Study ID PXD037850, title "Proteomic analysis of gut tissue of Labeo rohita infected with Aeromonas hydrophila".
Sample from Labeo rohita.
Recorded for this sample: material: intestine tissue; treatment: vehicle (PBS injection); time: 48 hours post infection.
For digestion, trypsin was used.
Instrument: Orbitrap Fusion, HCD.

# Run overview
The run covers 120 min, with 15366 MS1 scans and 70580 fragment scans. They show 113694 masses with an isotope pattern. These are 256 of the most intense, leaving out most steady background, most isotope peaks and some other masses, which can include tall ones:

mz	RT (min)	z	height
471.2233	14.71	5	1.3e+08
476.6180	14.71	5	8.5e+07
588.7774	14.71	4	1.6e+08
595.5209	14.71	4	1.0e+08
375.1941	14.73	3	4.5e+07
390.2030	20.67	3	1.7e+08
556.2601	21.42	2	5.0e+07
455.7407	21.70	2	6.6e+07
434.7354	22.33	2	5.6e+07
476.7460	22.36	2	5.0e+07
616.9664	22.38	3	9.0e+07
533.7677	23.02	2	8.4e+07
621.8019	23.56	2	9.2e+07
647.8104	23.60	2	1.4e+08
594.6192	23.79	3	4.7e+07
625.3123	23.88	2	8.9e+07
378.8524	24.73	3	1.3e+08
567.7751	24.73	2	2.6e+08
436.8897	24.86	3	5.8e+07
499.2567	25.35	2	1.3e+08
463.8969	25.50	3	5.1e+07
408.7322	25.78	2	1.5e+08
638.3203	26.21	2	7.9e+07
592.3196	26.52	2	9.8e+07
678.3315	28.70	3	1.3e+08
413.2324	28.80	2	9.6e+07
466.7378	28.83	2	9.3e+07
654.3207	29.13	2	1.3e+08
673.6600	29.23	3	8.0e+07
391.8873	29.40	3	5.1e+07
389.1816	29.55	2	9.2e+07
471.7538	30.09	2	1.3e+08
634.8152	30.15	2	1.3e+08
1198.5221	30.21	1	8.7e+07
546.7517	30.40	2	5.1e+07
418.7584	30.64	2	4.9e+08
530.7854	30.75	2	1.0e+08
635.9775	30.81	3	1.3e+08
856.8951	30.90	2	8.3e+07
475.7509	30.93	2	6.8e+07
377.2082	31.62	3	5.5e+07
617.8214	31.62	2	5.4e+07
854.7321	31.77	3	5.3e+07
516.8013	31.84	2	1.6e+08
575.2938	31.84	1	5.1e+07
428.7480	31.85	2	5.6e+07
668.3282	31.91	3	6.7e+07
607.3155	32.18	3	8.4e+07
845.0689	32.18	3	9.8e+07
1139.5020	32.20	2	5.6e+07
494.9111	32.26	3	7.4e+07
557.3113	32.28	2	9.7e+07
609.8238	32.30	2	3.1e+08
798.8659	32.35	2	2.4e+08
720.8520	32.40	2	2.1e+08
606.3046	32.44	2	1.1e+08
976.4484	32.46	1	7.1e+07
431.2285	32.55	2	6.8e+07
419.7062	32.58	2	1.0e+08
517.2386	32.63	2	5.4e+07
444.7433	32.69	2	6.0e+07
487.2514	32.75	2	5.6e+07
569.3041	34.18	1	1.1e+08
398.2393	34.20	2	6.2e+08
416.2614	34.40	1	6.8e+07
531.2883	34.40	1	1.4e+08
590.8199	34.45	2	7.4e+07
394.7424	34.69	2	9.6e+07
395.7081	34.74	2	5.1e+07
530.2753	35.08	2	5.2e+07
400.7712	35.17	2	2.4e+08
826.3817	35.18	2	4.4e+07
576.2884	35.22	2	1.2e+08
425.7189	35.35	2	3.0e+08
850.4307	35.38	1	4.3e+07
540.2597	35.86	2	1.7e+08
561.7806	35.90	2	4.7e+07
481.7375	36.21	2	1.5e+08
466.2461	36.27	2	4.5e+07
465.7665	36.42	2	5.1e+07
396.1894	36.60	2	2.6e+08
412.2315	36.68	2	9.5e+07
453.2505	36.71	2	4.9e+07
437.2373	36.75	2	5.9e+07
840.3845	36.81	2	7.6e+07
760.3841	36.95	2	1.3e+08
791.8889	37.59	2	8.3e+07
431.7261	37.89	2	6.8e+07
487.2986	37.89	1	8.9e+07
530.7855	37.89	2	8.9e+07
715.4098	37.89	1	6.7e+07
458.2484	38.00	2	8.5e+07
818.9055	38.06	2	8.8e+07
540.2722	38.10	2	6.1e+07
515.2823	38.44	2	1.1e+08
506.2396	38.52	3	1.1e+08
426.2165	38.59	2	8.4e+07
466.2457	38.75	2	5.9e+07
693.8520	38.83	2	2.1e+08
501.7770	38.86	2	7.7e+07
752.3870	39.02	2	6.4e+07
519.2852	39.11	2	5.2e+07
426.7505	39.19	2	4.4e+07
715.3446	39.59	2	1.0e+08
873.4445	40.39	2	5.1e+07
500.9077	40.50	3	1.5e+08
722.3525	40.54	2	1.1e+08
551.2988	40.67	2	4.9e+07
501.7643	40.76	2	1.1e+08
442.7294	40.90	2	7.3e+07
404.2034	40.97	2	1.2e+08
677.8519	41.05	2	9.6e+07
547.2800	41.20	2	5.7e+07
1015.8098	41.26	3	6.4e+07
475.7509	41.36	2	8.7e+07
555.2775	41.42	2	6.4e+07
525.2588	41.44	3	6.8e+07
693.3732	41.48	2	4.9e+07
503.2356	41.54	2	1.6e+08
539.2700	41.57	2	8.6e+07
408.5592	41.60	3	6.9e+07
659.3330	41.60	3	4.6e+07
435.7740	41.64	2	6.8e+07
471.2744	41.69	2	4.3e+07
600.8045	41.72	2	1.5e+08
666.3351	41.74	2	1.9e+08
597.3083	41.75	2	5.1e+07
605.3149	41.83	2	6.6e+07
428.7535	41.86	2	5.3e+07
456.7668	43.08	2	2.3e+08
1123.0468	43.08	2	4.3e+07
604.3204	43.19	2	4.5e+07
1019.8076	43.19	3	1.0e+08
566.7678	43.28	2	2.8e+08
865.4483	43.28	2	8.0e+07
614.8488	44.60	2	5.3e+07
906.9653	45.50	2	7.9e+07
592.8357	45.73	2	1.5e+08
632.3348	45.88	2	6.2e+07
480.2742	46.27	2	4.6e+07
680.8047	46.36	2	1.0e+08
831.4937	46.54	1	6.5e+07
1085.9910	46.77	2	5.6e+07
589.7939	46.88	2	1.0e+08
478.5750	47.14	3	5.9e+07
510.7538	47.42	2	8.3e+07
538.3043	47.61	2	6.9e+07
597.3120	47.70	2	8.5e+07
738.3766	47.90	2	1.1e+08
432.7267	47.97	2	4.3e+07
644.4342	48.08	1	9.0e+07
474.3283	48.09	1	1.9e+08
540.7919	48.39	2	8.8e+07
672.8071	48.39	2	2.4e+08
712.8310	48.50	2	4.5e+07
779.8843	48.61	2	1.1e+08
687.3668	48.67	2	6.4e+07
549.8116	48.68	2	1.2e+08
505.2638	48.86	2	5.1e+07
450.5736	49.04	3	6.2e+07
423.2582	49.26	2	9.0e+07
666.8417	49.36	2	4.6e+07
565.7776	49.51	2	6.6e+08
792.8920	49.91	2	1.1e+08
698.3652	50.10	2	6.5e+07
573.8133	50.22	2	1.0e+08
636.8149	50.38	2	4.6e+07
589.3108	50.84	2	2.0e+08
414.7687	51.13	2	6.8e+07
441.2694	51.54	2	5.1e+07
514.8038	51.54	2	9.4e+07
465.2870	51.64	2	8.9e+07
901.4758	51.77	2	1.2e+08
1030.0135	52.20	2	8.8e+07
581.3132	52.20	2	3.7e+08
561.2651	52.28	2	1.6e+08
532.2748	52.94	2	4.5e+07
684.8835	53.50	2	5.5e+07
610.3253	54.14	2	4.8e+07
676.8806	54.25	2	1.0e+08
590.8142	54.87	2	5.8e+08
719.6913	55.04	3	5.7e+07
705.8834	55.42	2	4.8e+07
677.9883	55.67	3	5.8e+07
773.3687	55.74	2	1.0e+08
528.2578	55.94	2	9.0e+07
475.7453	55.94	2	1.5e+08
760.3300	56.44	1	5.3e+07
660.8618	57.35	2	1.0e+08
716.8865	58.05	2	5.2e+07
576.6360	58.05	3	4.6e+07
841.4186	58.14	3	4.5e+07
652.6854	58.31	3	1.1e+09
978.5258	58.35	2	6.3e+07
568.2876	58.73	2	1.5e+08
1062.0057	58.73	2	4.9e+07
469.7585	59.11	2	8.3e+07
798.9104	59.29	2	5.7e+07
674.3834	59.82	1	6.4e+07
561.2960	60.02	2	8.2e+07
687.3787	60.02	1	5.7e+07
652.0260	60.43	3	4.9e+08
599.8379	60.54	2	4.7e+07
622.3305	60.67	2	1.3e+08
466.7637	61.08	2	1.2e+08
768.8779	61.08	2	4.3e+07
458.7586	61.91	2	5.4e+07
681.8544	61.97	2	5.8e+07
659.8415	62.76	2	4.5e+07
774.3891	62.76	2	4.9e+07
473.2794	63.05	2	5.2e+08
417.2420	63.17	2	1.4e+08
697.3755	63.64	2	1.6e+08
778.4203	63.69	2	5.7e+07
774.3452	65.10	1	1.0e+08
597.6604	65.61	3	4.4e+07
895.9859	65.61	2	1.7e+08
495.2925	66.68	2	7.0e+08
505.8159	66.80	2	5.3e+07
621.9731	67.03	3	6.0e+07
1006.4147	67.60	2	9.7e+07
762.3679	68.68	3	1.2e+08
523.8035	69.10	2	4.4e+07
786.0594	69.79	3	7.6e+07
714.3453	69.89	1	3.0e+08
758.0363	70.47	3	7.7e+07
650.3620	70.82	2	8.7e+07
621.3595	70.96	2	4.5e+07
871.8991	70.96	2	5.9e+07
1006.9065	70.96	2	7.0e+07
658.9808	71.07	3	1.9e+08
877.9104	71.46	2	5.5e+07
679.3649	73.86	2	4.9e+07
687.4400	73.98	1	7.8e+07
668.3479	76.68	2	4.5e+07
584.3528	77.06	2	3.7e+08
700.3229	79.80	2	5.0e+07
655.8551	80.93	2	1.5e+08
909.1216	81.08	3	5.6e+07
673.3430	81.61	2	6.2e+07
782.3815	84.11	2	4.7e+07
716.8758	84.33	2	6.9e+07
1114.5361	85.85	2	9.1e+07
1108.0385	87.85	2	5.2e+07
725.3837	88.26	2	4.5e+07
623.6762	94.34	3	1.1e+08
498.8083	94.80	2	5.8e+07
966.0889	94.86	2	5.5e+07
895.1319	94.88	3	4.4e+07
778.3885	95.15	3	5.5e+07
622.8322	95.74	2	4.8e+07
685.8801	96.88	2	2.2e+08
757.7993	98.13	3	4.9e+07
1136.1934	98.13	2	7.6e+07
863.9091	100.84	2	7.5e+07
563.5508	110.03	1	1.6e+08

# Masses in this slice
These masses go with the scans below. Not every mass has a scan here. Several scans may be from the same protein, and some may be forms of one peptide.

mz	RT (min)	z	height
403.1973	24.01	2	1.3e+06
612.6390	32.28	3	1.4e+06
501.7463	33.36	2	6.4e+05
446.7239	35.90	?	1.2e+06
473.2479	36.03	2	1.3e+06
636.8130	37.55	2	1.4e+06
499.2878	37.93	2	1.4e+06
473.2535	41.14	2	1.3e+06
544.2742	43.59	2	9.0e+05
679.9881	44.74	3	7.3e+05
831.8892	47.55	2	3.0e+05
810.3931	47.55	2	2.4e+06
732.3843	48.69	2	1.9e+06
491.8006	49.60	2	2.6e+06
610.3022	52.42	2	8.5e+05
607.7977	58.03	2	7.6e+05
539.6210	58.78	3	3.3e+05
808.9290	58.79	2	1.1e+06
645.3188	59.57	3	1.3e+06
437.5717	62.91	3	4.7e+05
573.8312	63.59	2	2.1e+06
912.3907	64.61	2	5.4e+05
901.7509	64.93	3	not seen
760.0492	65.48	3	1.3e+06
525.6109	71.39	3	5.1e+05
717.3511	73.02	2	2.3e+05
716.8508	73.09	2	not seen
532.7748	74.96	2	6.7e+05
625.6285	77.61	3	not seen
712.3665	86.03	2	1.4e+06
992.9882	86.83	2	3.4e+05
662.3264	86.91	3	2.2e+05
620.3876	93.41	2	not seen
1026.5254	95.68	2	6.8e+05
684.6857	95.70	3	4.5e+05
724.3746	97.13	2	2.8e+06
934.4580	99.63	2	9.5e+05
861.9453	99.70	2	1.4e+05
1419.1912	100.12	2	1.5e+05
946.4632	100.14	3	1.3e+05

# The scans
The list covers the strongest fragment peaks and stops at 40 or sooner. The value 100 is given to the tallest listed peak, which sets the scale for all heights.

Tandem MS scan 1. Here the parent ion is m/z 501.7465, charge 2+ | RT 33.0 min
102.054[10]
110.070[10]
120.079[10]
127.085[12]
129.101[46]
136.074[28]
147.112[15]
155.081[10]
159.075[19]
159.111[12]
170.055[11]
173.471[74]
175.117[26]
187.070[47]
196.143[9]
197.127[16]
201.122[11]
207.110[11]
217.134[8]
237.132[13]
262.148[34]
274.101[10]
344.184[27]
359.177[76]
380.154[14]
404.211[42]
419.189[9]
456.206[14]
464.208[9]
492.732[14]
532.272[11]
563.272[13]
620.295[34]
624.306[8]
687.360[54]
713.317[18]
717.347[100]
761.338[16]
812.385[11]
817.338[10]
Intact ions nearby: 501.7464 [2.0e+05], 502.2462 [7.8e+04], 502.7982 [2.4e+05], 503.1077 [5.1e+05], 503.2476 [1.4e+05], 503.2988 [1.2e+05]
Ions assigned: y1 175.117, y2 262.148, y4 464.208, y5 563.272, y6 620.295, y7 717.347, y7 2+ 359.177, b2 187.070, a2 159.075, parent-H2O 2+ 492.732, int PG-CO 127.085, int PG 155.081, int VP 197.127, int PGVSD 456.206, immonium E 102.054
Likeliest peptide: GEVPGVSDSR
ID confidence: 98%
From: Laminin subunit beta-2-like isoform X1 (ROHU_034846, A0A498L2K9)

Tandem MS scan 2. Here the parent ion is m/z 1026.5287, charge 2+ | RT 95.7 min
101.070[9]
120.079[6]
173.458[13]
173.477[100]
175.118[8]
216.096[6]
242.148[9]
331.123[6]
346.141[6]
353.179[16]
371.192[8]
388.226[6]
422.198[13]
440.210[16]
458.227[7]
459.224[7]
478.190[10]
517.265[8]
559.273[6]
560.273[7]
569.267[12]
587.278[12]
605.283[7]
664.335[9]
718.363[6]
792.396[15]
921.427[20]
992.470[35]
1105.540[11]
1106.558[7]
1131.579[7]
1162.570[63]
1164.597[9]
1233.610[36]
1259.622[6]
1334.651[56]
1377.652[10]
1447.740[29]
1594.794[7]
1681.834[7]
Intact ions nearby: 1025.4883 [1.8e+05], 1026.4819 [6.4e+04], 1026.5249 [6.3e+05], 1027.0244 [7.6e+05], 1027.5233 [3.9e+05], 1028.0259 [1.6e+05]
Ions assigned: y1 175.118, y3 388.226, y4 517.265, y5 664.335, y6 792.396, y7 921.427, y8 992.470, y9 1105.540, y10 1162.570, y11 1233.610, y12 1334.651, y13 1447.740, y14 1594.794, y15 1681.834, b3 371.192, b4 458.227, b5 605.283, b6 718.363, b11 1131.579, b3-H2O 353.179, b4-H2O 440.210, b5-H2O 587.278, int QS 216.096, int LQ 242.148, immonium Q 101.070, immonium F 120.079
Likeliest peptide: ELQSFLTAGLAEQFENVR
ID confidence: 99%
From: Laminin subunit beta-2-like isoform X1 (ROHU_034846, A0A498L2K9)

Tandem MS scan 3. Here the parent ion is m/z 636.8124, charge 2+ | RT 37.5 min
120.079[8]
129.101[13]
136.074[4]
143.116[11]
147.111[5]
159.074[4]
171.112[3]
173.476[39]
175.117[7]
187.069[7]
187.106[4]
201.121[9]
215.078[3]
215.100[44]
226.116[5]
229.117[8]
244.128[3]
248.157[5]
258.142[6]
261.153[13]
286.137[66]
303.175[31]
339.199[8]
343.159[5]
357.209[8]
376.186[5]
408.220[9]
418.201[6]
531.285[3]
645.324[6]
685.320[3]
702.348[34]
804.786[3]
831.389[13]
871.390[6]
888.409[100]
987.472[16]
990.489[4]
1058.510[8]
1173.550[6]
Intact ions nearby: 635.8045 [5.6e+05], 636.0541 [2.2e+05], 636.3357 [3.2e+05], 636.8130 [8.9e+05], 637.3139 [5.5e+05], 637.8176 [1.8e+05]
Ions assigned: y1 175.117, y2 303.175, y3 418.201, y4 531.285, y5 645.324, y6 702.348, y7 831.389, y8 888.409, y9 987.472, y10 1058.510, y11 1173.550, b2 215.100, b3 286.137, y6-NH3 685.320, y6-NH3 2+ 343.159, y8-NH3 871.390, a2 187.106, a3 258.142, int AV-CO 143.116, int DA-CO 159.074, int AV 171.112, int DA 187.069, int ID-CO 201.121, int ID 229.117
Likeliest peptide: VDAVGEGNIDQR
ID confidence: 99%
From: Laminin subunit beta-2-like isoform X1 (ROHU_034846, A0A498L2K9)

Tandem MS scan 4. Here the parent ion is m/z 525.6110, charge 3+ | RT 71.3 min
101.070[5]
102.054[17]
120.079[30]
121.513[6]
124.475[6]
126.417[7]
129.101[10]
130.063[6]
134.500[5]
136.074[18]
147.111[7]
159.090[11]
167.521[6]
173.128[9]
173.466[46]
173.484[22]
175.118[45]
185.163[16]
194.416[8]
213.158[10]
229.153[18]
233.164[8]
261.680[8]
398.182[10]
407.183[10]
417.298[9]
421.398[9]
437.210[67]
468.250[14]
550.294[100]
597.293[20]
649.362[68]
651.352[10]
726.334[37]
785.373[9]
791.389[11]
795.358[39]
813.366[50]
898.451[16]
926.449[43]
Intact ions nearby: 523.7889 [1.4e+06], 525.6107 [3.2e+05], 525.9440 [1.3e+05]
Ions assigned: y1 175.118, y3 437.210, y4 550.294, y5 649.362, b4 468.250, b5 597.293, b6 726.334, b7 813.366, b7 2+ 407.183, b8 926.449, b7-H2O 795.358, b7-H2O 2+ 398.182, a7 785.373, a8 898.451, int LV-CO 185.163, int LV 213.158, immonium E 102.054, immonium F 120.079
Likeliest peptide: DRPVEESLVLFDR
ID confidence: 99%
From: glutamine--tRNA ligase (H4Q32_006782, A0ABQ8MEA6)

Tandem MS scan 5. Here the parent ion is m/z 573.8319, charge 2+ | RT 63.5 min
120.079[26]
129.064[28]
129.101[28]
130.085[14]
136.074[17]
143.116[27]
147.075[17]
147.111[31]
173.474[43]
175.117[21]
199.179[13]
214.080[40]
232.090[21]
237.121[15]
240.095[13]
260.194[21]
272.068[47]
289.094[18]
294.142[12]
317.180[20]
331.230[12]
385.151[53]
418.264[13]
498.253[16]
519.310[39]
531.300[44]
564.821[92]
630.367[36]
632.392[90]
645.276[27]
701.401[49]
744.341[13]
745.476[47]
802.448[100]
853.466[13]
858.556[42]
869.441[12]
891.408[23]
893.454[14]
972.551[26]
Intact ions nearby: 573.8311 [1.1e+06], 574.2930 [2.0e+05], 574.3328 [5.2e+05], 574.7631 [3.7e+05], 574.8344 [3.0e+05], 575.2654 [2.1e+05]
Ions assigned: y1 147.111, y2 260.194, y3 331.230, y4 418.264, y5 519.310, y6 632.392, y7 745.476, y8 858.556, b2 289.094, y1-H2O 129.101, y1-NH3 130.085, b2-NH3 272.068, b3-NH3 385.151, b8-H2O 869.441, parent-H2O 2+ 564.821
Likeliest peptide: QC(+57.02)LILTSALK
ID confidence: 99%
From: NLR family CARD domain-containing protein 3 (H4Q32_030813, A0ABQ8L5R7)
Apparently also in the isolation window: SSGLTAVWVAR/2 at m/z 573.82, with y1 175.117, b3 232.090, y4 531.300, y5 630.367, y6 701.401, y7 802.448, y9 972.551

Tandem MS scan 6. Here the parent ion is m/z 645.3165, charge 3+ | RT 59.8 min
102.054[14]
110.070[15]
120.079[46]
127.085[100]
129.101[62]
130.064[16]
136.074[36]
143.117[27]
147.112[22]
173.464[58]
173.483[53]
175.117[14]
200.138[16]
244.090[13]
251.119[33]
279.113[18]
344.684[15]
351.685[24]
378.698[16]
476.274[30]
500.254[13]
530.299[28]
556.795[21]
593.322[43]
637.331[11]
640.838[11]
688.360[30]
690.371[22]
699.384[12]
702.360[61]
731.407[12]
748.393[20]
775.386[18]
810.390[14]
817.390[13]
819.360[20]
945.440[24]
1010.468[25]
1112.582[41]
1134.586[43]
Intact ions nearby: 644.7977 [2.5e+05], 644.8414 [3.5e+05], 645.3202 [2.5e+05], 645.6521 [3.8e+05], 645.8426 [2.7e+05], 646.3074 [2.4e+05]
Ions assigned: y1 147.112, y4 476.274, y6 702.360, y6 2+ 351.685, y7 817.390, y9 945.440, b6 731.407, y1-H2O 129.101, int GAD 244.090, immonium E 102.054, immonium F 120.079
Likeliest peptide: IKDFLNEEGADPESIEK
ID confidence: 90%
From: Laminin subunit beta-2-like isoform X1 (ROHU_034846, A0A498L2K9)

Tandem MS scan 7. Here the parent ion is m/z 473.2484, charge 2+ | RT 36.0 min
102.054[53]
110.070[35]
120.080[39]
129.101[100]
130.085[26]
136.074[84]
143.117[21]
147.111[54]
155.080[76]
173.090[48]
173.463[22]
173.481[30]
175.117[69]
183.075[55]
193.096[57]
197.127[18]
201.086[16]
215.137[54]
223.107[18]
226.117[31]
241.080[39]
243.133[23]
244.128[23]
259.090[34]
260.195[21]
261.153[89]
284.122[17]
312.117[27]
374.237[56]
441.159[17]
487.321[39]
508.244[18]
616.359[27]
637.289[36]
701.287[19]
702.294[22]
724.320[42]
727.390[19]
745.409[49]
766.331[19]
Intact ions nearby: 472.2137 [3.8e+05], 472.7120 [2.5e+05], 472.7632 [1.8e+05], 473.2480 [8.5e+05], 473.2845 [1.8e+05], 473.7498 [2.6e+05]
Ions assigned: y1 147.111, y2 261.153, y3 374.237, y4 487.321, y5 616.359, y6 745.409, b2 201.086, y1-H2O 129.101, y1-NH3 130.085, y2-NH3 244.128, y6-H2O 727.390, b2-H2O 183.075, b3-H2O 312.117, b4-H2O 441.159, a1 102.054, a2 173.090
Likeliest peptide: EAEELLNK
ID confidence: 99%
From: Laminin subunit beta-2-like isoform X1 (ROHU_034846, A0A498L2K9)

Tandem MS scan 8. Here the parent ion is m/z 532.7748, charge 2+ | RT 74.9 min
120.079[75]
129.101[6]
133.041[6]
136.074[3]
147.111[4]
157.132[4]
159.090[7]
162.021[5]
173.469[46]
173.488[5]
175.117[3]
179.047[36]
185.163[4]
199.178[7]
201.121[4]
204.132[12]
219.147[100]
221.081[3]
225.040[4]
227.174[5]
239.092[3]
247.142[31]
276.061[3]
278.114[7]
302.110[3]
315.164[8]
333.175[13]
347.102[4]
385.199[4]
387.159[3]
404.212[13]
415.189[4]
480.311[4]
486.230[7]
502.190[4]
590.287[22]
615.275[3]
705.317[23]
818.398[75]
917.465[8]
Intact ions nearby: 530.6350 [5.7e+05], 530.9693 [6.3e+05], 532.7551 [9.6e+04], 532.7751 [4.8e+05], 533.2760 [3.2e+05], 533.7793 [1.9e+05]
Ions assigned: y1 147.111, y2 204.132, y3 333.175, y4 404.212, y5 590.287, y6 705.317, y7 818.398, y8 917.465, b2 247.142, y1-H2O 129.101, y3-H2O 315.164, a2 219.147, int DW 302.110, int LDWA 486.230, int DWAE 502.190, immonium F 120.079, immonium W 159.090
Likeliest peptide: FVLDWAEGK
ID confidence: 99%
From: NLR family CARD domain-containing protein 3 (H4Q32_030813, A0ABQ8L5R7)

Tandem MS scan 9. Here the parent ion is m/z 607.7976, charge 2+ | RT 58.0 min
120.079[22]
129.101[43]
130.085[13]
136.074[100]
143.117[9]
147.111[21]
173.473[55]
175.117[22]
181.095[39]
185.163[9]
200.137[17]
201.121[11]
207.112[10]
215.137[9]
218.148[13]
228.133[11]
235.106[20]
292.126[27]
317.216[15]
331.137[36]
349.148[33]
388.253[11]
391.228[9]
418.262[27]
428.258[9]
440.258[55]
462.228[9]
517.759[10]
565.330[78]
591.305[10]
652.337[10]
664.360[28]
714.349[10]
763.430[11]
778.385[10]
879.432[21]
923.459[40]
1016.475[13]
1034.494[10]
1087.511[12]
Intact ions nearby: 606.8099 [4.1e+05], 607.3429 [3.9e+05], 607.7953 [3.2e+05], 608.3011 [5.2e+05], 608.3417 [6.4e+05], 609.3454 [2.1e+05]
Ions assigned: y1 147.111, y2 218.148, y4 388.253, y6 664.360, y7 763.430, y8 923.459, y8 2+ 462.228, b2 292.126, y1-H2O 129.101, y1-NH3 130.085, y2-H2O 200.137, y2-NH3 201.121, y9-NH3 1034.494, immonium F 120.079, immonium Y 136.074
Likeliest peptide: YQC(+57.02)VFEGIAK
ID confidence: 99%
From: NLR family CARD domain-containing protein 3 (H4Q32_030813, A0ABQ8L5R7)

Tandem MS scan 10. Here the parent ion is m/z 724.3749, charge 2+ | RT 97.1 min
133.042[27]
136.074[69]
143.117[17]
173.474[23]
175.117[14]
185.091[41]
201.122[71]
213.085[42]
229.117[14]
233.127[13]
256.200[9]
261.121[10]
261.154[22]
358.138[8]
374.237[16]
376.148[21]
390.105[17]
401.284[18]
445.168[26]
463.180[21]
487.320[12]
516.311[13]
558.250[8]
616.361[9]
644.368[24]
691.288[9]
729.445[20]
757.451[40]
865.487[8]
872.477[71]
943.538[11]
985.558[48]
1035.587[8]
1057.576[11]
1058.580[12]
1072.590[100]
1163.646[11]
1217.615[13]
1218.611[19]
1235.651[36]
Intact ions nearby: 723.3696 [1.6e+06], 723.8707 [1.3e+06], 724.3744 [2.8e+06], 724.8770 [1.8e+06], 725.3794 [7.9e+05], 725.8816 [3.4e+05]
Ions assigned: y1 175.117, y3 401.284, y4 516.311, y5 644.368, y6 757.451, y7 872.477, y8 985.558, y9 1072.590, y10 1235.651, b2 213.085, b3 376.148, b4 463.180, b6 691.288, b3-H2O 358.138, b4-H2O 445.168, b5-H2O 558.250, a2 185.091, int SL 201.122, int LD 229.117, int PY-CO 233.127, int PY 261.121, immonium Y 136.074
Likeliest peptide: DPYSLDIQDLLR
ID confidence: 99%
From: Laminin subunit beta-2-like isoform X1 (ROHU_034846, A0A498L2K9)

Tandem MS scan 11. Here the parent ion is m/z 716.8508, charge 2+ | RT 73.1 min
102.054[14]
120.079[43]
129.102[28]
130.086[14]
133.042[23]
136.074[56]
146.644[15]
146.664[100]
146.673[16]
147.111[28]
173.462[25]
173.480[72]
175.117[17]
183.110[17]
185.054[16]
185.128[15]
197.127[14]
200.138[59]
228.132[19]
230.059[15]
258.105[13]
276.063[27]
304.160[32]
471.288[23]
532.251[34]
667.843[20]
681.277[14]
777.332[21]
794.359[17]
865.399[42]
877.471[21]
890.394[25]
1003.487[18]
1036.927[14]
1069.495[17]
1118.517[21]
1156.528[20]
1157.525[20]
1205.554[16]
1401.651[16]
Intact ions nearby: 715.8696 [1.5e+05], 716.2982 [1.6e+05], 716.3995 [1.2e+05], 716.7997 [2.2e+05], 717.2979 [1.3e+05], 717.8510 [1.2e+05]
Ions assigned: y1 147.111, y4 532.251, y6 777.332, y8 1003.487, y9 1118.517, y10 1205.554, b2 228.132, y1-H2O 129.102, y1-NH3 130.086, a2 200.138, immonium C(cam) 133.042
Likeliest peptide: NLSDLLMNPQC(+57.02)K
ID confidence: 99%
From: NLR family CARD domain-containing protein 3 (H4Q32_030813, A0ABQ8L5R7)

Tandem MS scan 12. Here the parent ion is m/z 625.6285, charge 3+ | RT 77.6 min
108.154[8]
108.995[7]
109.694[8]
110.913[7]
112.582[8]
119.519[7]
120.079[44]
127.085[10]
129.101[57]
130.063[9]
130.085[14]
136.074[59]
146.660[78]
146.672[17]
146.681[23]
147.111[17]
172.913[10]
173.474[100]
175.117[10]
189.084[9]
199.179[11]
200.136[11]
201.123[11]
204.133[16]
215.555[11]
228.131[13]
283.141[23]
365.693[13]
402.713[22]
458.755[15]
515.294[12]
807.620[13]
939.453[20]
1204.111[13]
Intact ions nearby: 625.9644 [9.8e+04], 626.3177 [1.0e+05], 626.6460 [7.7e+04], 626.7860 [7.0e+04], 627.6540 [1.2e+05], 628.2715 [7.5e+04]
Ions assigned: none
Likeliest peptide: unidentified

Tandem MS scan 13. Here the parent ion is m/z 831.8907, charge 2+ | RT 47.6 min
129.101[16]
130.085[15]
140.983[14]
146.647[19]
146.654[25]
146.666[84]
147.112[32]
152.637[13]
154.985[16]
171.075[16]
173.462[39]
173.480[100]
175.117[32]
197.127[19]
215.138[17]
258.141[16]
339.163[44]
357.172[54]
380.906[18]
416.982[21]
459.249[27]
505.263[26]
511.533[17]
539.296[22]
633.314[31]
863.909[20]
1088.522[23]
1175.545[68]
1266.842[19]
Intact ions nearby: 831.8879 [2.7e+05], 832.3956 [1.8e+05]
Ions assigned: y1 147.112, y5 505.263, y6 633.314, y10 1088.522, y11 1175.545, b3 357.172, y1-H2O 129.101, y1-NH3 130.085, b3-H2O 339.163, a2 215.138
Likeliest peptide: ELNMSNNNLQDSGVK
ID confidence: 65%
Lower-ranked matches: ELNMSNNNIQDSGVK, probability 25%
From: NLR family CARD domain-containing protein 3 (H4Q32_030813, A0ABQ8L5R7)

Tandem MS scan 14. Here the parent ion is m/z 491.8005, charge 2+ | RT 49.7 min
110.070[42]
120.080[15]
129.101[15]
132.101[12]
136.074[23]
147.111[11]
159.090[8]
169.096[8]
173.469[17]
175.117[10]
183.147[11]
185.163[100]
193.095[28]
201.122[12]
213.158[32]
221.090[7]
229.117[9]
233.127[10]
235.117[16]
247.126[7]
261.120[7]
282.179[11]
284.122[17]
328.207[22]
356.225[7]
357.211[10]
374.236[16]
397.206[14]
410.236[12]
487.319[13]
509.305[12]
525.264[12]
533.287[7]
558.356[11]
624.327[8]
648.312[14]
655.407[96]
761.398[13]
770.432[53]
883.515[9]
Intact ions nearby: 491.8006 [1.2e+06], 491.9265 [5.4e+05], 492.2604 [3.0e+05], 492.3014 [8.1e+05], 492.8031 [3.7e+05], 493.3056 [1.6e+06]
Ions assigned: y1 147.111, y3 374.236, y4 487.319, y5 558.356, y6 655.407, y6 2+ 328.207, y7 770.432, y8 883.515, b2 213.158, y1-H2O 129.101, y3-H2O 356.225, y3-NH3 357.211, a2 185.163, int PA 169.096, int LD-CO 201.122, int LD 229.117, int PAI 282.179, int DPA 284.122, int LDPA 397.206, int PAIQ 410.236, int PAIQV 509.305
Likeliest peptide: VLDPAIQVK
ID confidence: 99%
From: Laminin subunit beta-2-like isoform X1 (ROHU_034846, A0A498L2K9)

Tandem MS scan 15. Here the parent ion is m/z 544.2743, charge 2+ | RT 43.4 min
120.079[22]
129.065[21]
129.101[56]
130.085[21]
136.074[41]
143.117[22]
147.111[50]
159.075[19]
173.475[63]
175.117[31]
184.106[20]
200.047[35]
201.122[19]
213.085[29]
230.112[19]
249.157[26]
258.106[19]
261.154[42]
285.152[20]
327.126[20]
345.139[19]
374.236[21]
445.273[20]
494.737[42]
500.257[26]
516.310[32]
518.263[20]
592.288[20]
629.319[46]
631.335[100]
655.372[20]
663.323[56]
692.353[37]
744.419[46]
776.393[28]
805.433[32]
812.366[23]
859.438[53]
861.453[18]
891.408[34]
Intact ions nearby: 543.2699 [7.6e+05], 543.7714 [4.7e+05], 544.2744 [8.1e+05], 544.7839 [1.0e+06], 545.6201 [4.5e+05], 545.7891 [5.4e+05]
Ions assigned: y1 147.111, y6 629.319, y7 776.393, y8 891.408, y9 2+ 494.737, y1-H2O 129.101, y1-NH3 130.085, y2-NH3 201.122, immonium F 120.079
Likeliest peptide: VPDFPANEAK
ID confidence: 95%
From: glutamine--tRNA ligase (H4Q32_006782, A0ABQ8MEA6)

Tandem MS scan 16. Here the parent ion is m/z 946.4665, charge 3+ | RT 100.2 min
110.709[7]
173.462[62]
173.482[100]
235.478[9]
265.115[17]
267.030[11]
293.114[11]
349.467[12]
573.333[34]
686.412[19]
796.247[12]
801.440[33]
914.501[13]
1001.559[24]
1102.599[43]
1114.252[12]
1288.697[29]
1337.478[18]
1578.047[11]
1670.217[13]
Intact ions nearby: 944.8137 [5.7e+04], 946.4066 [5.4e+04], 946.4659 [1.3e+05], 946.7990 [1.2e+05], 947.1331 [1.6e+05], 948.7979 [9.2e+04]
Ions assigned: y5 573.333, y6 686.412, y7 801.440, y9 1001.559, y10 1102.599, y12 1288.697, b2 293.114, a2 265.115
Likeliest peptide: YEPESTEDWEALVSVTSLDLPTSLR
ID confidence: 90%
From: Laminin subunit beta-2-like isoform X1 (ROHU_034846, A0A498L2K9)

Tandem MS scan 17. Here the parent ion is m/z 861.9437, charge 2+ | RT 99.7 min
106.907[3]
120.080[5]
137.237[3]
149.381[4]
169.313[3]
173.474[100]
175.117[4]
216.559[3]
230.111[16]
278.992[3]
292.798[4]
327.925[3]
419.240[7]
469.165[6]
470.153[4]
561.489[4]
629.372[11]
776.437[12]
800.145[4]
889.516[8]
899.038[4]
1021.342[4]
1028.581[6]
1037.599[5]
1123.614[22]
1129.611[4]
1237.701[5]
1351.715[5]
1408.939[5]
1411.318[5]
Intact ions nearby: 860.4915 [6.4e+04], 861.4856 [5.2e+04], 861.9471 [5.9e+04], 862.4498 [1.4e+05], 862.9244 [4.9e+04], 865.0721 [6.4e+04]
Ions assigned: y1 175.117, y3 419.240, y5 629.372, y6 776.437, y7 889.516, y9 1123.614, y11 1351.715, b4-H2O 469.165, b4-NH3 470.153, immonium F 120.080
Likeliest peptide: ENQDISFIFPLPFR
ID confidence: 99%
From: NLR family CARD domain-containing protein 3 (H4Q32_030813, A0ABQ8L5R7)

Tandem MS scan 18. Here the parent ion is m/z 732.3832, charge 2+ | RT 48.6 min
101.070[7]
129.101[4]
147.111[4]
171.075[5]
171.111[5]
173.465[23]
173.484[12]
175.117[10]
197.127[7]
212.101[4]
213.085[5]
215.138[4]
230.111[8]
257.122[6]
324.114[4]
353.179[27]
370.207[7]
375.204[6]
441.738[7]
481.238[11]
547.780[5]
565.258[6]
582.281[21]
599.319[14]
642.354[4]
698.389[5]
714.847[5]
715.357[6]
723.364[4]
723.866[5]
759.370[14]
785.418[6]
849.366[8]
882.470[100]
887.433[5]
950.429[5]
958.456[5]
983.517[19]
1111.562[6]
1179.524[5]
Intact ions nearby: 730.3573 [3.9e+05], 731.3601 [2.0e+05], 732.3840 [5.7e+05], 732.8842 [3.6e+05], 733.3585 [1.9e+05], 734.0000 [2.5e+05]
Ions assigned: y1 175.117, y5 599.319, y6 698.389, y7 785.418, y8 882.470, y8 2+ 441.738, y9 983.517, b3 353.179, b4 481.238, b5 582.281, y10-NH3 2+ 547.780, b5-NH3 565.258, a2 197.127, parent-H2O 2+ 723.364, parent-NH3 2+ 723.866, int QT-H2O 212.101, int QT 230.111, int QQ 257.122, int LQQ 370.207, immonium Q 101.070
Likeliest peptide: (-17.03)-QLQQTPSVSTVHR
ID confidence: 99%
From: a variant or close relative of Laminin subunit beta-2-like isoform X1 (ROHU_034846, A0A498L2K9)

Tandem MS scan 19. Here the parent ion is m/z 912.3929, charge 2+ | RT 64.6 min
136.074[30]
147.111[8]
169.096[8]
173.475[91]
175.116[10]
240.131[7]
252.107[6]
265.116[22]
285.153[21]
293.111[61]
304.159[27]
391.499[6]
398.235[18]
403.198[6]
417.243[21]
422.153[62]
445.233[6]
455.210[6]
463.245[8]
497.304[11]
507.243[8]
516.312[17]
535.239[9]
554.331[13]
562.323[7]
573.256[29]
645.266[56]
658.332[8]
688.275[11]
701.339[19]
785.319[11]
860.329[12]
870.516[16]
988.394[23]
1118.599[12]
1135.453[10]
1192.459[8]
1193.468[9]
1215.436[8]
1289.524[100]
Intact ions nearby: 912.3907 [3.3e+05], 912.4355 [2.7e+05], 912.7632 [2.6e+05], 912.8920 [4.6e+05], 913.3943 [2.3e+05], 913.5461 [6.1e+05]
Ions assigned: y1 175.116, y2 304.159, y5 573.256, y6 688.275, y8 860.329, y9 988.394, y10 1135.453, y12 1289.524, y12 2+ 645.266, b2 293.111, b3 422.153, b4 535.239, a2 265.116, a4 507.243, immonium Y 136.074
Likeliest peptide: YEELPGFQGDDGPDER
ID confidence: 99%
From: Laminin subunit beta-2-like isoform X1 (ROHU_034846, A0A498L2K9)

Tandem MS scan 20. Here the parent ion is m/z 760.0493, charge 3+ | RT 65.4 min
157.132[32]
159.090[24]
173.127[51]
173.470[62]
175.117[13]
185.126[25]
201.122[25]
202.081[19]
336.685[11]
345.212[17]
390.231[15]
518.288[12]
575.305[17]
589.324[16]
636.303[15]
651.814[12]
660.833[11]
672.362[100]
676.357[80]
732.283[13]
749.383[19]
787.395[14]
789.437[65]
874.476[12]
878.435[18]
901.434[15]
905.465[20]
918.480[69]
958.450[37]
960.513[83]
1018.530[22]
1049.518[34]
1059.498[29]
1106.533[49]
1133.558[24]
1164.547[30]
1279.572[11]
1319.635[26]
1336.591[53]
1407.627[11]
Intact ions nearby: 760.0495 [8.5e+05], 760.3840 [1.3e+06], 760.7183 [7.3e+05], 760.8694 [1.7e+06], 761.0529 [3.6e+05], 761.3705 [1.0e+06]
Ions assigned: y4 390.231, y5 518.288, y6 575.305, y7 672.362, y7 2+ 336.685, y8 787.395, y9 901.434, y10 958.450, y11 1059.498, b2 202.081, b6 636.303, b7 749.383, b8 878.435, b10 1106.533, b12 2+ 660.833
Likeliest peptide: SNPSHLIELDLTGNDPGQSGVK
ID confidence: 99%
From: a variant or close relative of NLR family CARD domain-containing protein 3 (H4Q32_030813, A0ABQ8L5R7)

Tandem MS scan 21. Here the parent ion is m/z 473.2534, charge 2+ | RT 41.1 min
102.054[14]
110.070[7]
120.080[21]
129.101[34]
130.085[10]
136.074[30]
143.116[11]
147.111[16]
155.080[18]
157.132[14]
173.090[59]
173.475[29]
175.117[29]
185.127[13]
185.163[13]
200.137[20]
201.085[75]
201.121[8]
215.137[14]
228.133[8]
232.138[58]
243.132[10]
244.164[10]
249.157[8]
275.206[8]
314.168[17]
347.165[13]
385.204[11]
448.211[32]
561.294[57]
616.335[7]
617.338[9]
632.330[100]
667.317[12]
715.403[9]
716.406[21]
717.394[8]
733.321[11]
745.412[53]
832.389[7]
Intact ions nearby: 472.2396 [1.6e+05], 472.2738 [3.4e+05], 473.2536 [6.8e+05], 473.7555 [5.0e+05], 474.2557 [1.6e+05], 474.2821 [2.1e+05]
Ions assigned: y1 175.117, y2 232.138, y3 347.165, y4 448.211, y5 561.294, y6 632.330, y7 745.412, b2 201.085, b3 314.168, b4 385.204, a2 173.090, int IA-CO 157.132, int IA 185.127, int LT 215.137, int EI 243.132, immonium E 102.054
Likeliest peptide: AEIALTDGR
ID confidence: 99%
From: Laminin subunit beta-2-like isoform X1 (ROHU_034846, A0A498L2K9)

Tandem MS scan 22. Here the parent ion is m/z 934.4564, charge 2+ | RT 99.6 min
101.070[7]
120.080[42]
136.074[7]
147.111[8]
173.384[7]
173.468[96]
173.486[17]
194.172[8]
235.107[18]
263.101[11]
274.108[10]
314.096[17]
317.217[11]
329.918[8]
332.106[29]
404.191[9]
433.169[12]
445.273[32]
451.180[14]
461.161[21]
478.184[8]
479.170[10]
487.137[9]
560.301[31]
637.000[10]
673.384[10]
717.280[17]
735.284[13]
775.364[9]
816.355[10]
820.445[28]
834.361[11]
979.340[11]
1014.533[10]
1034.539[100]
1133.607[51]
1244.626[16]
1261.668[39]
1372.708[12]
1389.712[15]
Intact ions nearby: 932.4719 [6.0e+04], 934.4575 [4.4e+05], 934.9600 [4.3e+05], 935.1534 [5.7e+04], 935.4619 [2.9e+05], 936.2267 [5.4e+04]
Ions assigned: y1 147.111, y3 317.217, y4 445.273, y5 560.301, y6 673.384, y7 820.445, y9 1034.539, y10 1133.607, y11 1261.668, y12 1389.712, b3 332.106, b4 479.170, b6 735.284, b7 834.361, y11-NH3 1244.626, y12-NH3 1372.708, b3-H2O 314.096, b4-H2O 461.161, b6-H2O 717.280, b7-H2O 816.355, a4 451.180, int DF-CO 235.107, int DF 263.101, int FQQ 404.191, immonium Q 101.070, immonium F 120.080
Likeliest peptide: ESDFQQVVDFIDQGIK
ID confidence: 99%
From: glycine hydroxymethyltransferase (ROHU_036275, A0A498N951)

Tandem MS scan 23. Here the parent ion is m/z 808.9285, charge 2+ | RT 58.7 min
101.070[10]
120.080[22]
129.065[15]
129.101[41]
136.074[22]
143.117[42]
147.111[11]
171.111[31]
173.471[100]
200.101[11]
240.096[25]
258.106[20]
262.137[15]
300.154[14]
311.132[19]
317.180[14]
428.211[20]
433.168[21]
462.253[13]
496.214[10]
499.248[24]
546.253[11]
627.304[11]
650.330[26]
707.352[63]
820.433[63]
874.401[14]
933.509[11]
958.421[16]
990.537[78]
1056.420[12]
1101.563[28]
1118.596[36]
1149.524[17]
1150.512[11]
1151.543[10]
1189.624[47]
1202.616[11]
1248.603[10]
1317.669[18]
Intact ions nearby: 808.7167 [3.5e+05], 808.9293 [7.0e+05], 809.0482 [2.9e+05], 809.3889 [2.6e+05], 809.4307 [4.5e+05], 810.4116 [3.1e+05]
Ions assigned: y1 147.111, y2 262.137, y4 462.253, y6 650.330, y7 707.352, y8 820.433, y9 933.509, y10 990.537, y11 1118.596, y12 1189.624, b2 171.111, b3 300.154, b4 428.211, b5 499.248, b6 627.304, y1-H2O 129.101, y11-NH3 1101.563, a2 143.117, int QA 200.101, int EQ-H2O 240.096, int EQ 258.106, immonium Q 101.070
Likeliest peptide: AVEQAQGLLGSTSIDK
ID confidence: 99%
From: glutamine--tRNA ligase (H4Q32_006782, A0ABQ8MEA6)

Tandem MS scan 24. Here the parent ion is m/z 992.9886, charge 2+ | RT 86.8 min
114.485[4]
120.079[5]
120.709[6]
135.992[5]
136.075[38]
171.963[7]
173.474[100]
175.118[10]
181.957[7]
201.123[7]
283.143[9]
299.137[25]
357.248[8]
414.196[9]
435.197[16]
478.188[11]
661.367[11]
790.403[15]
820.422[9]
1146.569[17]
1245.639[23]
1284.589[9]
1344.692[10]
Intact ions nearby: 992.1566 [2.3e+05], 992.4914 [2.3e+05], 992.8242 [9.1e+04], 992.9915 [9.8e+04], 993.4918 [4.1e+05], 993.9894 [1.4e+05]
Ions assigned: y3 435.197, y5 661.367, y6 790.403, y9 1146.569, y10 1245.639, y11 1344.692, a2 299.137, immonium Y 136.075
Likeliest peptide: YYGGAEVVDQIELLC(+57.02)QK
ID confidence: 90%
From: glycine hydroxymethyltransferase (ROHU_036275, A0A498N951)

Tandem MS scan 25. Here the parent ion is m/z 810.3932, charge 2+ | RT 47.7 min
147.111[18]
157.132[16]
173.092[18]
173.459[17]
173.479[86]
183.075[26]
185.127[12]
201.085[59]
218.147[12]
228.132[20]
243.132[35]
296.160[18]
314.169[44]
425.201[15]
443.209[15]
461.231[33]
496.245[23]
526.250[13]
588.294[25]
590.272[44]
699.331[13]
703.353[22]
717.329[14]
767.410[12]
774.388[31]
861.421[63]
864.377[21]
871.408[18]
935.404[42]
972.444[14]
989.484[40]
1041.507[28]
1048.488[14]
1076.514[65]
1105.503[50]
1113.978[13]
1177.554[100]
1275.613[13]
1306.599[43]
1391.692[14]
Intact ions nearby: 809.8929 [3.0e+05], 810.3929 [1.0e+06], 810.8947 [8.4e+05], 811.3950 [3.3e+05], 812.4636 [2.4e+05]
Ions assigned: y1 147.111, y4 461.231, y5 590.272, y6 703.353, y7 774.388, y8 861.421, y9 989.484, y10 1076.514, y11 1177.554, y12 1306.599, b2 201.085, b3 314.169, b4 443.209, y9-NH3 972.444, b2-H2O 183.075, b3-H2O 296.160, b4-H2O 425.201, b5-H2O 526.250, a2 173.092, int AL-CO 157.132, int AL 185.127, int LE 243.132
Likeliest peptide: EALETSQSAIENAEK
ID confidence: 99%
From: Laminin subunit beta-2-like isoform X1 (ROHU_034846, A0A498L2K9)
Apparently also in the isolation window: GAGTGGLGLAM(+15.99)EGPSEAK/2 at m/z 809.89, with y2 218.147, y6 588.294, y7 717.329, y9 935.404, y10 1048.488, y11 1105.503, y13 1275.613

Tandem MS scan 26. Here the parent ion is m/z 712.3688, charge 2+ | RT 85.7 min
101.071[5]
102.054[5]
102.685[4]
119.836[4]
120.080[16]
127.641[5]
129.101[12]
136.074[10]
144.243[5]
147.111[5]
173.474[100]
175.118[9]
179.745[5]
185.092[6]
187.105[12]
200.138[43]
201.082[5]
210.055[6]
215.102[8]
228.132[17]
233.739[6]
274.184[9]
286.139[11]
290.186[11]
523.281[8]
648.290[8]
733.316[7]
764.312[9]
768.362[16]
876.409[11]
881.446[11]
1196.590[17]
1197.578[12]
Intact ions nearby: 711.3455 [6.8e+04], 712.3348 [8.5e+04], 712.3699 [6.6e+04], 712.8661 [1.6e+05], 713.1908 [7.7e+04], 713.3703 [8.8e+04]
Ions assigned: y1 147.111, y4 523.281, y6 768.362, y7 881.446, y10 1196.590, b2 228.132, y1-H2O 129.101, a2 200.138, immonium Q 101.071, immonium F 120.080
Likeliest peptide: NLSDLLMNTQFK
ID confidence: 90%
From: NLR family CARD domain-containing protein 3 (H4Q32_030813, A0ABQ8L5R7)

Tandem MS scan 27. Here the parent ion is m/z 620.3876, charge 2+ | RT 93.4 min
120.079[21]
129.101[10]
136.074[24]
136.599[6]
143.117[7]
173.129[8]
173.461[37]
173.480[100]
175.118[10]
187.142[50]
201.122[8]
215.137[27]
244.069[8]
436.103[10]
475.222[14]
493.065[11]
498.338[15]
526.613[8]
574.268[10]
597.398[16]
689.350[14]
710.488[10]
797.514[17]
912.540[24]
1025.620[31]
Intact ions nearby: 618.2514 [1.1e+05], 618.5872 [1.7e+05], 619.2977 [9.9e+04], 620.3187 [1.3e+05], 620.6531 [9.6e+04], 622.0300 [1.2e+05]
Ions assigned: y1 175.118, y4 498.338, y5 597.398, y6 710.488, y7 797.514, y8 912.540, y9 1025.620, b2 215.137, a2 187.142, int SL 201.122
Likeliest peptide: TLIDSLVLIPR
ID confidence: 99%
From: Laminin subunit beta-2-like isoform X1 (ROHU_034846, A0A498L2K9)

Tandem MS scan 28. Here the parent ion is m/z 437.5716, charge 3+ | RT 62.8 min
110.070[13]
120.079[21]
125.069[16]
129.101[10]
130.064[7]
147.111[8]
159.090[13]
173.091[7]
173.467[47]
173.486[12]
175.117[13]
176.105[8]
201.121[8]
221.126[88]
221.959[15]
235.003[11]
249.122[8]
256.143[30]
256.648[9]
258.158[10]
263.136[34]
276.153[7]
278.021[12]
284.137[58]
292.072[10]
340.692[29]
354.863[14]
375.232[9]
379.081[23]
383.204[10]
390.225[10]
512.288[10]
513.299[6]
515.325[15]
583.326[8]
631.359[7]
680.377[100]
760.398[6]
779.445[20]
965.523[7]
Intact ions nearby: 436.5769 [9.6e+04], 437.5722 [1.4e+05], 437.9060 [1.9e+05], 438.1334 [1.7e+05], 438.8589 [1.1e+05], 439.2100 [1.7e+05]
Ions assigned: y1 175.117, y3 375.232, y4 512.288, y4 2+ 256.648, y5 583.326, y6 680.377, y6 2+ 340.692, y7 779.445, y7 2+ 390.225, y8 965.523, y9 3+ 354.863, b2 249.122, a2 221.126, int SL 201.121, int PW-CO 256.143, int PW 284.137, int PWV 383.204, immonium H 110.070, immonium F 120.079, immonium W 159.090
Likeliest peptide: TFPWVPAHSLR
ID confidence: 99%
From: Laminin subunit beta-2-like isoform X1 (ROHU_034846, A0A498L2K9)

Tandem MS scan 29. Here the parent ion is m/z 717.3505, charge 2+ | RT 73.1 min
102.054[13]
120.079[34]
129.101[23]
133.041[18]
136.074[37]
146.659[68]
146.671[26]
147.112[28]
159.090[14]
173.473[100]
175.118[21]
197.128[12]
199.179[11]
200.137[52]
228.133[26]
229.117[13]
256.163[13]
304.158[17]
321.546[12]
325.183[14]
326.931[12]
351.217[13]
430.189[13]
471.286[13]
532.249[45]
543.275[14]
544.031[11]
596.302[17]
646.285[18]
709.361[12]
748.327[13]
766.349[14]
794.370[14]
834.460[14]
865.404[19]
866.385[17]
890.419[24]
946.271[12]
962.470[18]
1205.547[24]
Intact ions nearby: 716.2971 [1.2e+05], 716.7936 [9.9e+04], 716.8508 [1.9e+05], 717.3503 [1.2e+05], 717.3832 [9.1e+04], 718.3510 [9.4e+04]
Ions assigned: y1 147.112, y4 532.249, y5 646.285, y7 890.419, y10 1205.547, b2 228.133, b4 430.189, b5 543.275, y1-H2O 129.101, a2 200.137, immonium C(cam) 133.041
Likeliest peptide: NLSDLLMNPQC(+57.02)K selected as M+1
ID confidence: 99%
From: NLR family CARD domain-containing protein 3 (H4Q32_030813, A0ABQ8L5R7)

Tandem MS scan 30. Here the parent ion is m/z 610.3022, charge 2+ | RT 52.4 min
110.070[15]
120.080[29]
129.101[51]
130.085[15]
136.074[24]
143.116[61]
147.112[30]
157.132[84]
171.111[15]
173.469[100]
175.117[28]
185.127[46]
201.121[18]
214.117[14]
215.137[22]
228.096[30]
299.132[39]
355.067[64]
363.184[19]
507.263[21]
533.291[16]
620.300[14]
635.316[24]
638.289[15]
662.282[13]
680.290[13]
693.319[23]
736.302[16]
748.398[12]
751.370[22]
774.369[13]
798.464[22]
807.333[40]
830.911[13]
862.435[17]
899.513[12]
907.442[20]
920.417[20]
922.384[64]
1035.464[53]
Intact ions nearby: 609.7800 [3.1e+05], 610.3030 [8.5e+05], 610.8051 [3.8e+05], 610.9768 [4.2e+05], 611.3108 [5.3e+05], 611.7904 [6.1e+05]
Ions assigned: y1 147.112, y3 363.184, y5 533.291, y6 693.319, y8 922.384, y9 1035.464, b2 185.127, y1-H2O 129.101, y1-NH3 130.085, a2 157.132
Likeliest peptide: ALLNDC(+57.02)GLTDK
ID confidence: 99%
From: NLR family CARD domain-containing protein 3 (H4Q32_030813, A0ABQ8L5R7)

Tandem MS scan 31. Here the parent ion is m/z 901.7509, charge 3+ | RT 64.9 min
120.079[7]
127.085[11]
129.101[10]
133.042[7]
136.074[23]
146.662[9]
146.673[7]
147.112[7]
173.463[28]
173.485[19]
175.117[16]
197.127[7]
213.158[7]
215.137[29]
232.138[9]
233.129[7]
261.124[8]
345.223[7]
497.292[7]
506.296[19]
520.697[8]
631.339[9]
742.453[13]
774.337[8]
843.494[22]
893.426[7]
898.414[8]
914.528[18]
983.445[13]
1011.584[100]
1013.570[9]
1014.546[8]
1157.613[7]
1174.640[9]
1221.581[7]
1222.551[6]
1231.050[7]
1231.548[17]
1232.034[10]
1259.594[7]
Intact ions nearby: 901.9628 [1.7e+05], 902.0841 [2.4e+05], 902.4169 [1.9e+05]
Ions assigned: y1 175.117, y2 232.138, y3 345.223, y7 742.453, y8 843.494, y9 914.528, y10 1011.584, y10 2+ 506.296, y11 1174.640, y23 2+ 1231.050, y10-H2O 2+ 497.292, y11-NH3 1157.613, y23-NH3 2+ 1222.551, a2 215.137, immonium C(cam) 133.042, immonium Y 136.074, y23 2+ iso1 1231.548
Likeliest peptide: ELPSAPHGC(+57.02)M(+15.99)EGSC(+57.02)YPATGNLLIGR
ID confidence: 50%
Lower-ranked matches: ELPSAP(+15.99)HGC(+57.02)MEGSC(+57.02)YPATGNLLIGR, probability 20%; ELP(+15.99)SAPHGC(+57.02)MEGSC(+57.02)YPATGNLLIGR, probability 20%
From: Laminin subunit beta-2-like isoform X1 (ROHU_034846, A0A498L2K9)

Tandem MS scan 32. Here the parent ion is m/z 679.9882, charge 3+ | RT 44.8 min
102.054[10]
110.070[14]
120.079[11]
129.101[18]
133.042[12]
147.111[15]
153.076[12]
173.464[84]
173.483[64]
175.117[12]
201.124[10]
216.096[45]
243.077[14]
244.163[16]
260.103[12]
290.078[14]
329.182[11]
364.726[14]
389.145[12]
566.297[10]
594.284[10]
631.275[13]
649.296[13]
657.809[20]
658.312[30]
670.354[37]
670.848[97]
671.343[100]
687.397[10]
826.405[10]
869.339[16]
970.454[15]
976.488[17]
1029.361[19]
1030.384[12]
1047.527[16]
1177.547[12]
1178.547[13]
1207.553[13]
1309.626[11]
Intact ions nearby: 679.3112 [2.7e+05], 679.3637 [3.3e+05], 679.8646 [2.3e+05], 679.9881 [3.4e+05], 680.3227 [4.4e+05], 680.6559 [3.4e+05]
Ions assigned: y1 147.111, y2 244.163, y6 687.397, y9 976.488, y10 1047.527, y11 1207.553, b2 260.103, b3 389.145, b5 631.275, y1-H2O 129.101, immonium E 102.054, immonium C(cam) 133.042
Likeliest peptide: VC(+57.02)ELEVTC(+57.02)ASSDSVEKPK
ID confidence: 90%
From: glutamine--tRNA ligase (H4Q32_006782, A0ABQ8MEA6)

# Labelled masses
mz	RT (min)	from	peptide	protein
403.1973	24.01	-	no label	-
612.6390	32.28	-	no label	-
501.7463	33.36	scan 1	GEVPGVSDSR	Laminin subunit beta-2-like isoform X1 (A0A498L2K9)
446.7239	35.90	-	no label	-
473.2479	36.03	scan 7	EAEELLNK	Laminin subunit beta-2-like isoform X1 (A0A498L2K9)
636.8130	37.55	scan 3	VDAVGEGNIDQR	Laminin subunit beta-2-like isoform X1 (A0A498L2K9)
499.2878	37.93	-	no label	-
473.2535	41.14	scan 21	AEIALTDGR	Laminin subunit beta-2-like isoform X1 (A0A498L2K9)
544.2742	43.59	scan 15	VPDFPANEAK	glutamine--tRNA ligase (A0ABQ8MEA6)
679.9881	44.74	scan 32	VC(+57.02)ELEVTC(+57.02)ASSDSVEKPK	glutamine--tRNA ligase (A0ABQ8MEA6)
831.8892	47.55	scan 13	ELNMSNNNLQDSGVK (I or L uncertain)	NLR family CARD domain-containing protein 3 (A0ABQ8L5R7)
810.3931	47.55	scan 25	EALETSQSAIENAEK	Laminin subunit beta-2-like isoform X1 (A0A498L2K9)
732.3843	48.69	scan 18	(-17.03)-QLQQTPSVSTVHR	a variant or close relative of Laminin subunit beta-2-like isoform X1 (A0A498L2K9)
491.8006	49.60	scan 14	VLDPAIQVK	Laminin subunit beta-2-like isoform X1 (A0A498L2K9)
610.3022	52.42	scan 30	ALLNDC(+57.02)GLTDK	NLR family CARD domain-containing protein 3 (A0ABQ8L5R7)
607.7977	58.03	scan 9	YQC(+57.02)VFEGIAK	NLR family CARD domain-containing protein 3 (A0ABQ8L5R7)
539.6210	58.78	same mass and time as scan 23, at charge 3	AVEQAQGLLGSTSIDK	glutamine--tRNA ligase (A0ABQ8MEA6)
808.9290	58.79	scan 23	AVEQAQGLLGSTSIDK	glutamine--tRNA ligase (A0ABQ8MEA6)
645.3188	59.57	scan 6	IKDFLNEEGADPESIEK	Laminin subunit beta-2-like isoform X1 (A0A498L2K9)
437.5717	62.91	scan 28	TFPWVPAHSLR	Laminin subunit beta-2-like isoform X1 (A0A498L2K9)
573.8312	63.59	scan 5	QC(+57.02)LILTSALK	NLR family CARD domain-containing protein 3 (A0ABQ8L5R7)
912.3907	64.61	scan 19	YEELPGFQGDDGPDER	Laminin subunit beta-2-like isoform X1 (A0A498L2K9)
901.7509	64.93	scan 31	ELPSAPHGC(+57.02)M(+15.99)EGSC(+57.02)YPATGNLLIGR (site uncertain)	Laminin subunit beta-2-like isoform X1 (A0A498L2K9)
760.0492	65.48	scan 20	SNPSHLIELDLTGNDPGQSGVK	a variant or close relative of NLR family CARD domain-containing protein 3 (A0ABQ8L5R7)
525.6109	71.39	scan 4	DRPVEESLVLFDR	glutamine--tRNA ligase (A0ABQ8MEA6)
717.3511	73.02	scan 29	NLSDLLMNPQC(+57.02)K selected as M+1	NLR family CARD domain-containing protein 3 (A0ABQ8L5R7)
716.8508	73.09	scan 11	NLSDLLMNPQC(+57.02)K	NLR family CARD domain-containing protein 3 (A0ABQ8L5R7)
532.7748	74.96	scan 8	FVLDWAEGK	NLR family CARD domain-containing protein 3 (A0ABQ8L5R7)
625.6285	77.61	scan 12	no label	-
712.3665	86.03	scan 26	NLSDLLMNTQFK	NLR family CARD domain-containing protein 3 (A0ABQ8L5R7)
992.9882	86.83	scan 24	YYGGAEVVDQIELLC(+57.02)QK	glycine hydroxymethyltransferase (A0A498N951)
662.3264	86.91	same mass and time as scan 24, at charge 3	YYGGAEVVDQIELLC(+57.02)QK	glycine hydroxymethyltransferase (A0A498N951)
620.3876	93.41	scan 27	TLIDSLVLIPR	Laminin subunit beta-2-like isoform X1 (A0A498L2K9)
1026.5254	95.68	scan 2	ELQSFLTAGLAEQFENVR	Laminin subunit beta-2-like isoform X1 (A0A498L2K9)
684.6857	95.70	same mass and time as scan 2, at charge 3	ELQSFLTAGLAEQFENVR	Laminin subunit beta-2-like isoform X1 (A0A498L2K9)
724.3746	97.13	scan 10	DPYSLDIQDLLR	Laminin subunit beta-2-like isoform X1 (A0A498L2K9)
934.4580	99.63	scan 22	ESDFQQVVDFIDQGIK	glycine hydroxymethyltransferase (A0A498N951)
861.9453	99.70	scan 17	ENQDISFIFPLPFR	NLR family CARD domain-containing protein 3 (A0ABQ8L5R7)
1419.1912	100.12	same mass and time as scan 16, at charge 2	YEPESTEDWEALVSVTSLDLPTSLR	Laminin subunit beta-2-like isoform X1 (A0A498L2K9)
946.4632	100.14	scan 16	YEPESTEDWEALVSVTSLDLPTSLR	Laminin subunit beta-2-like isoform X1 (A0A498L2K9)

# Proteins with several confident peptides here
- Scans 1, 2, 3, 6, 7, 10, 14, 16, 18, 19, 21, 25, 27, 28 and 31: 15 peptides of Laminin subunit beta-2-like isoform X1 (ROHU_034846, A0A498L2K9) or of its close relatives.
- Scans 4, 15, 23 and 32: 4 peptides of glutamine--tRNA ligase (H4Q32_006782, A0ABQ8MEA6). These scans cover residues 74-89, 392-404, 607-616 and 673-690 of its 748 residues.
- Scans 5, 8, 9, 11, 13, 17, 20, 26, 29 and 30: 9 peptides of NLR family CARD domain-containing protein 3 (H4Q32_030813, A0ABQ8L5R7) or of its close relatives.
- Scans 22 and 24: 2 peptides of glycine hydroxymethyltransferase (ROHU_036275, A0A498N951). These scans cover residues 426-442 and 706-721 of its 772 residues.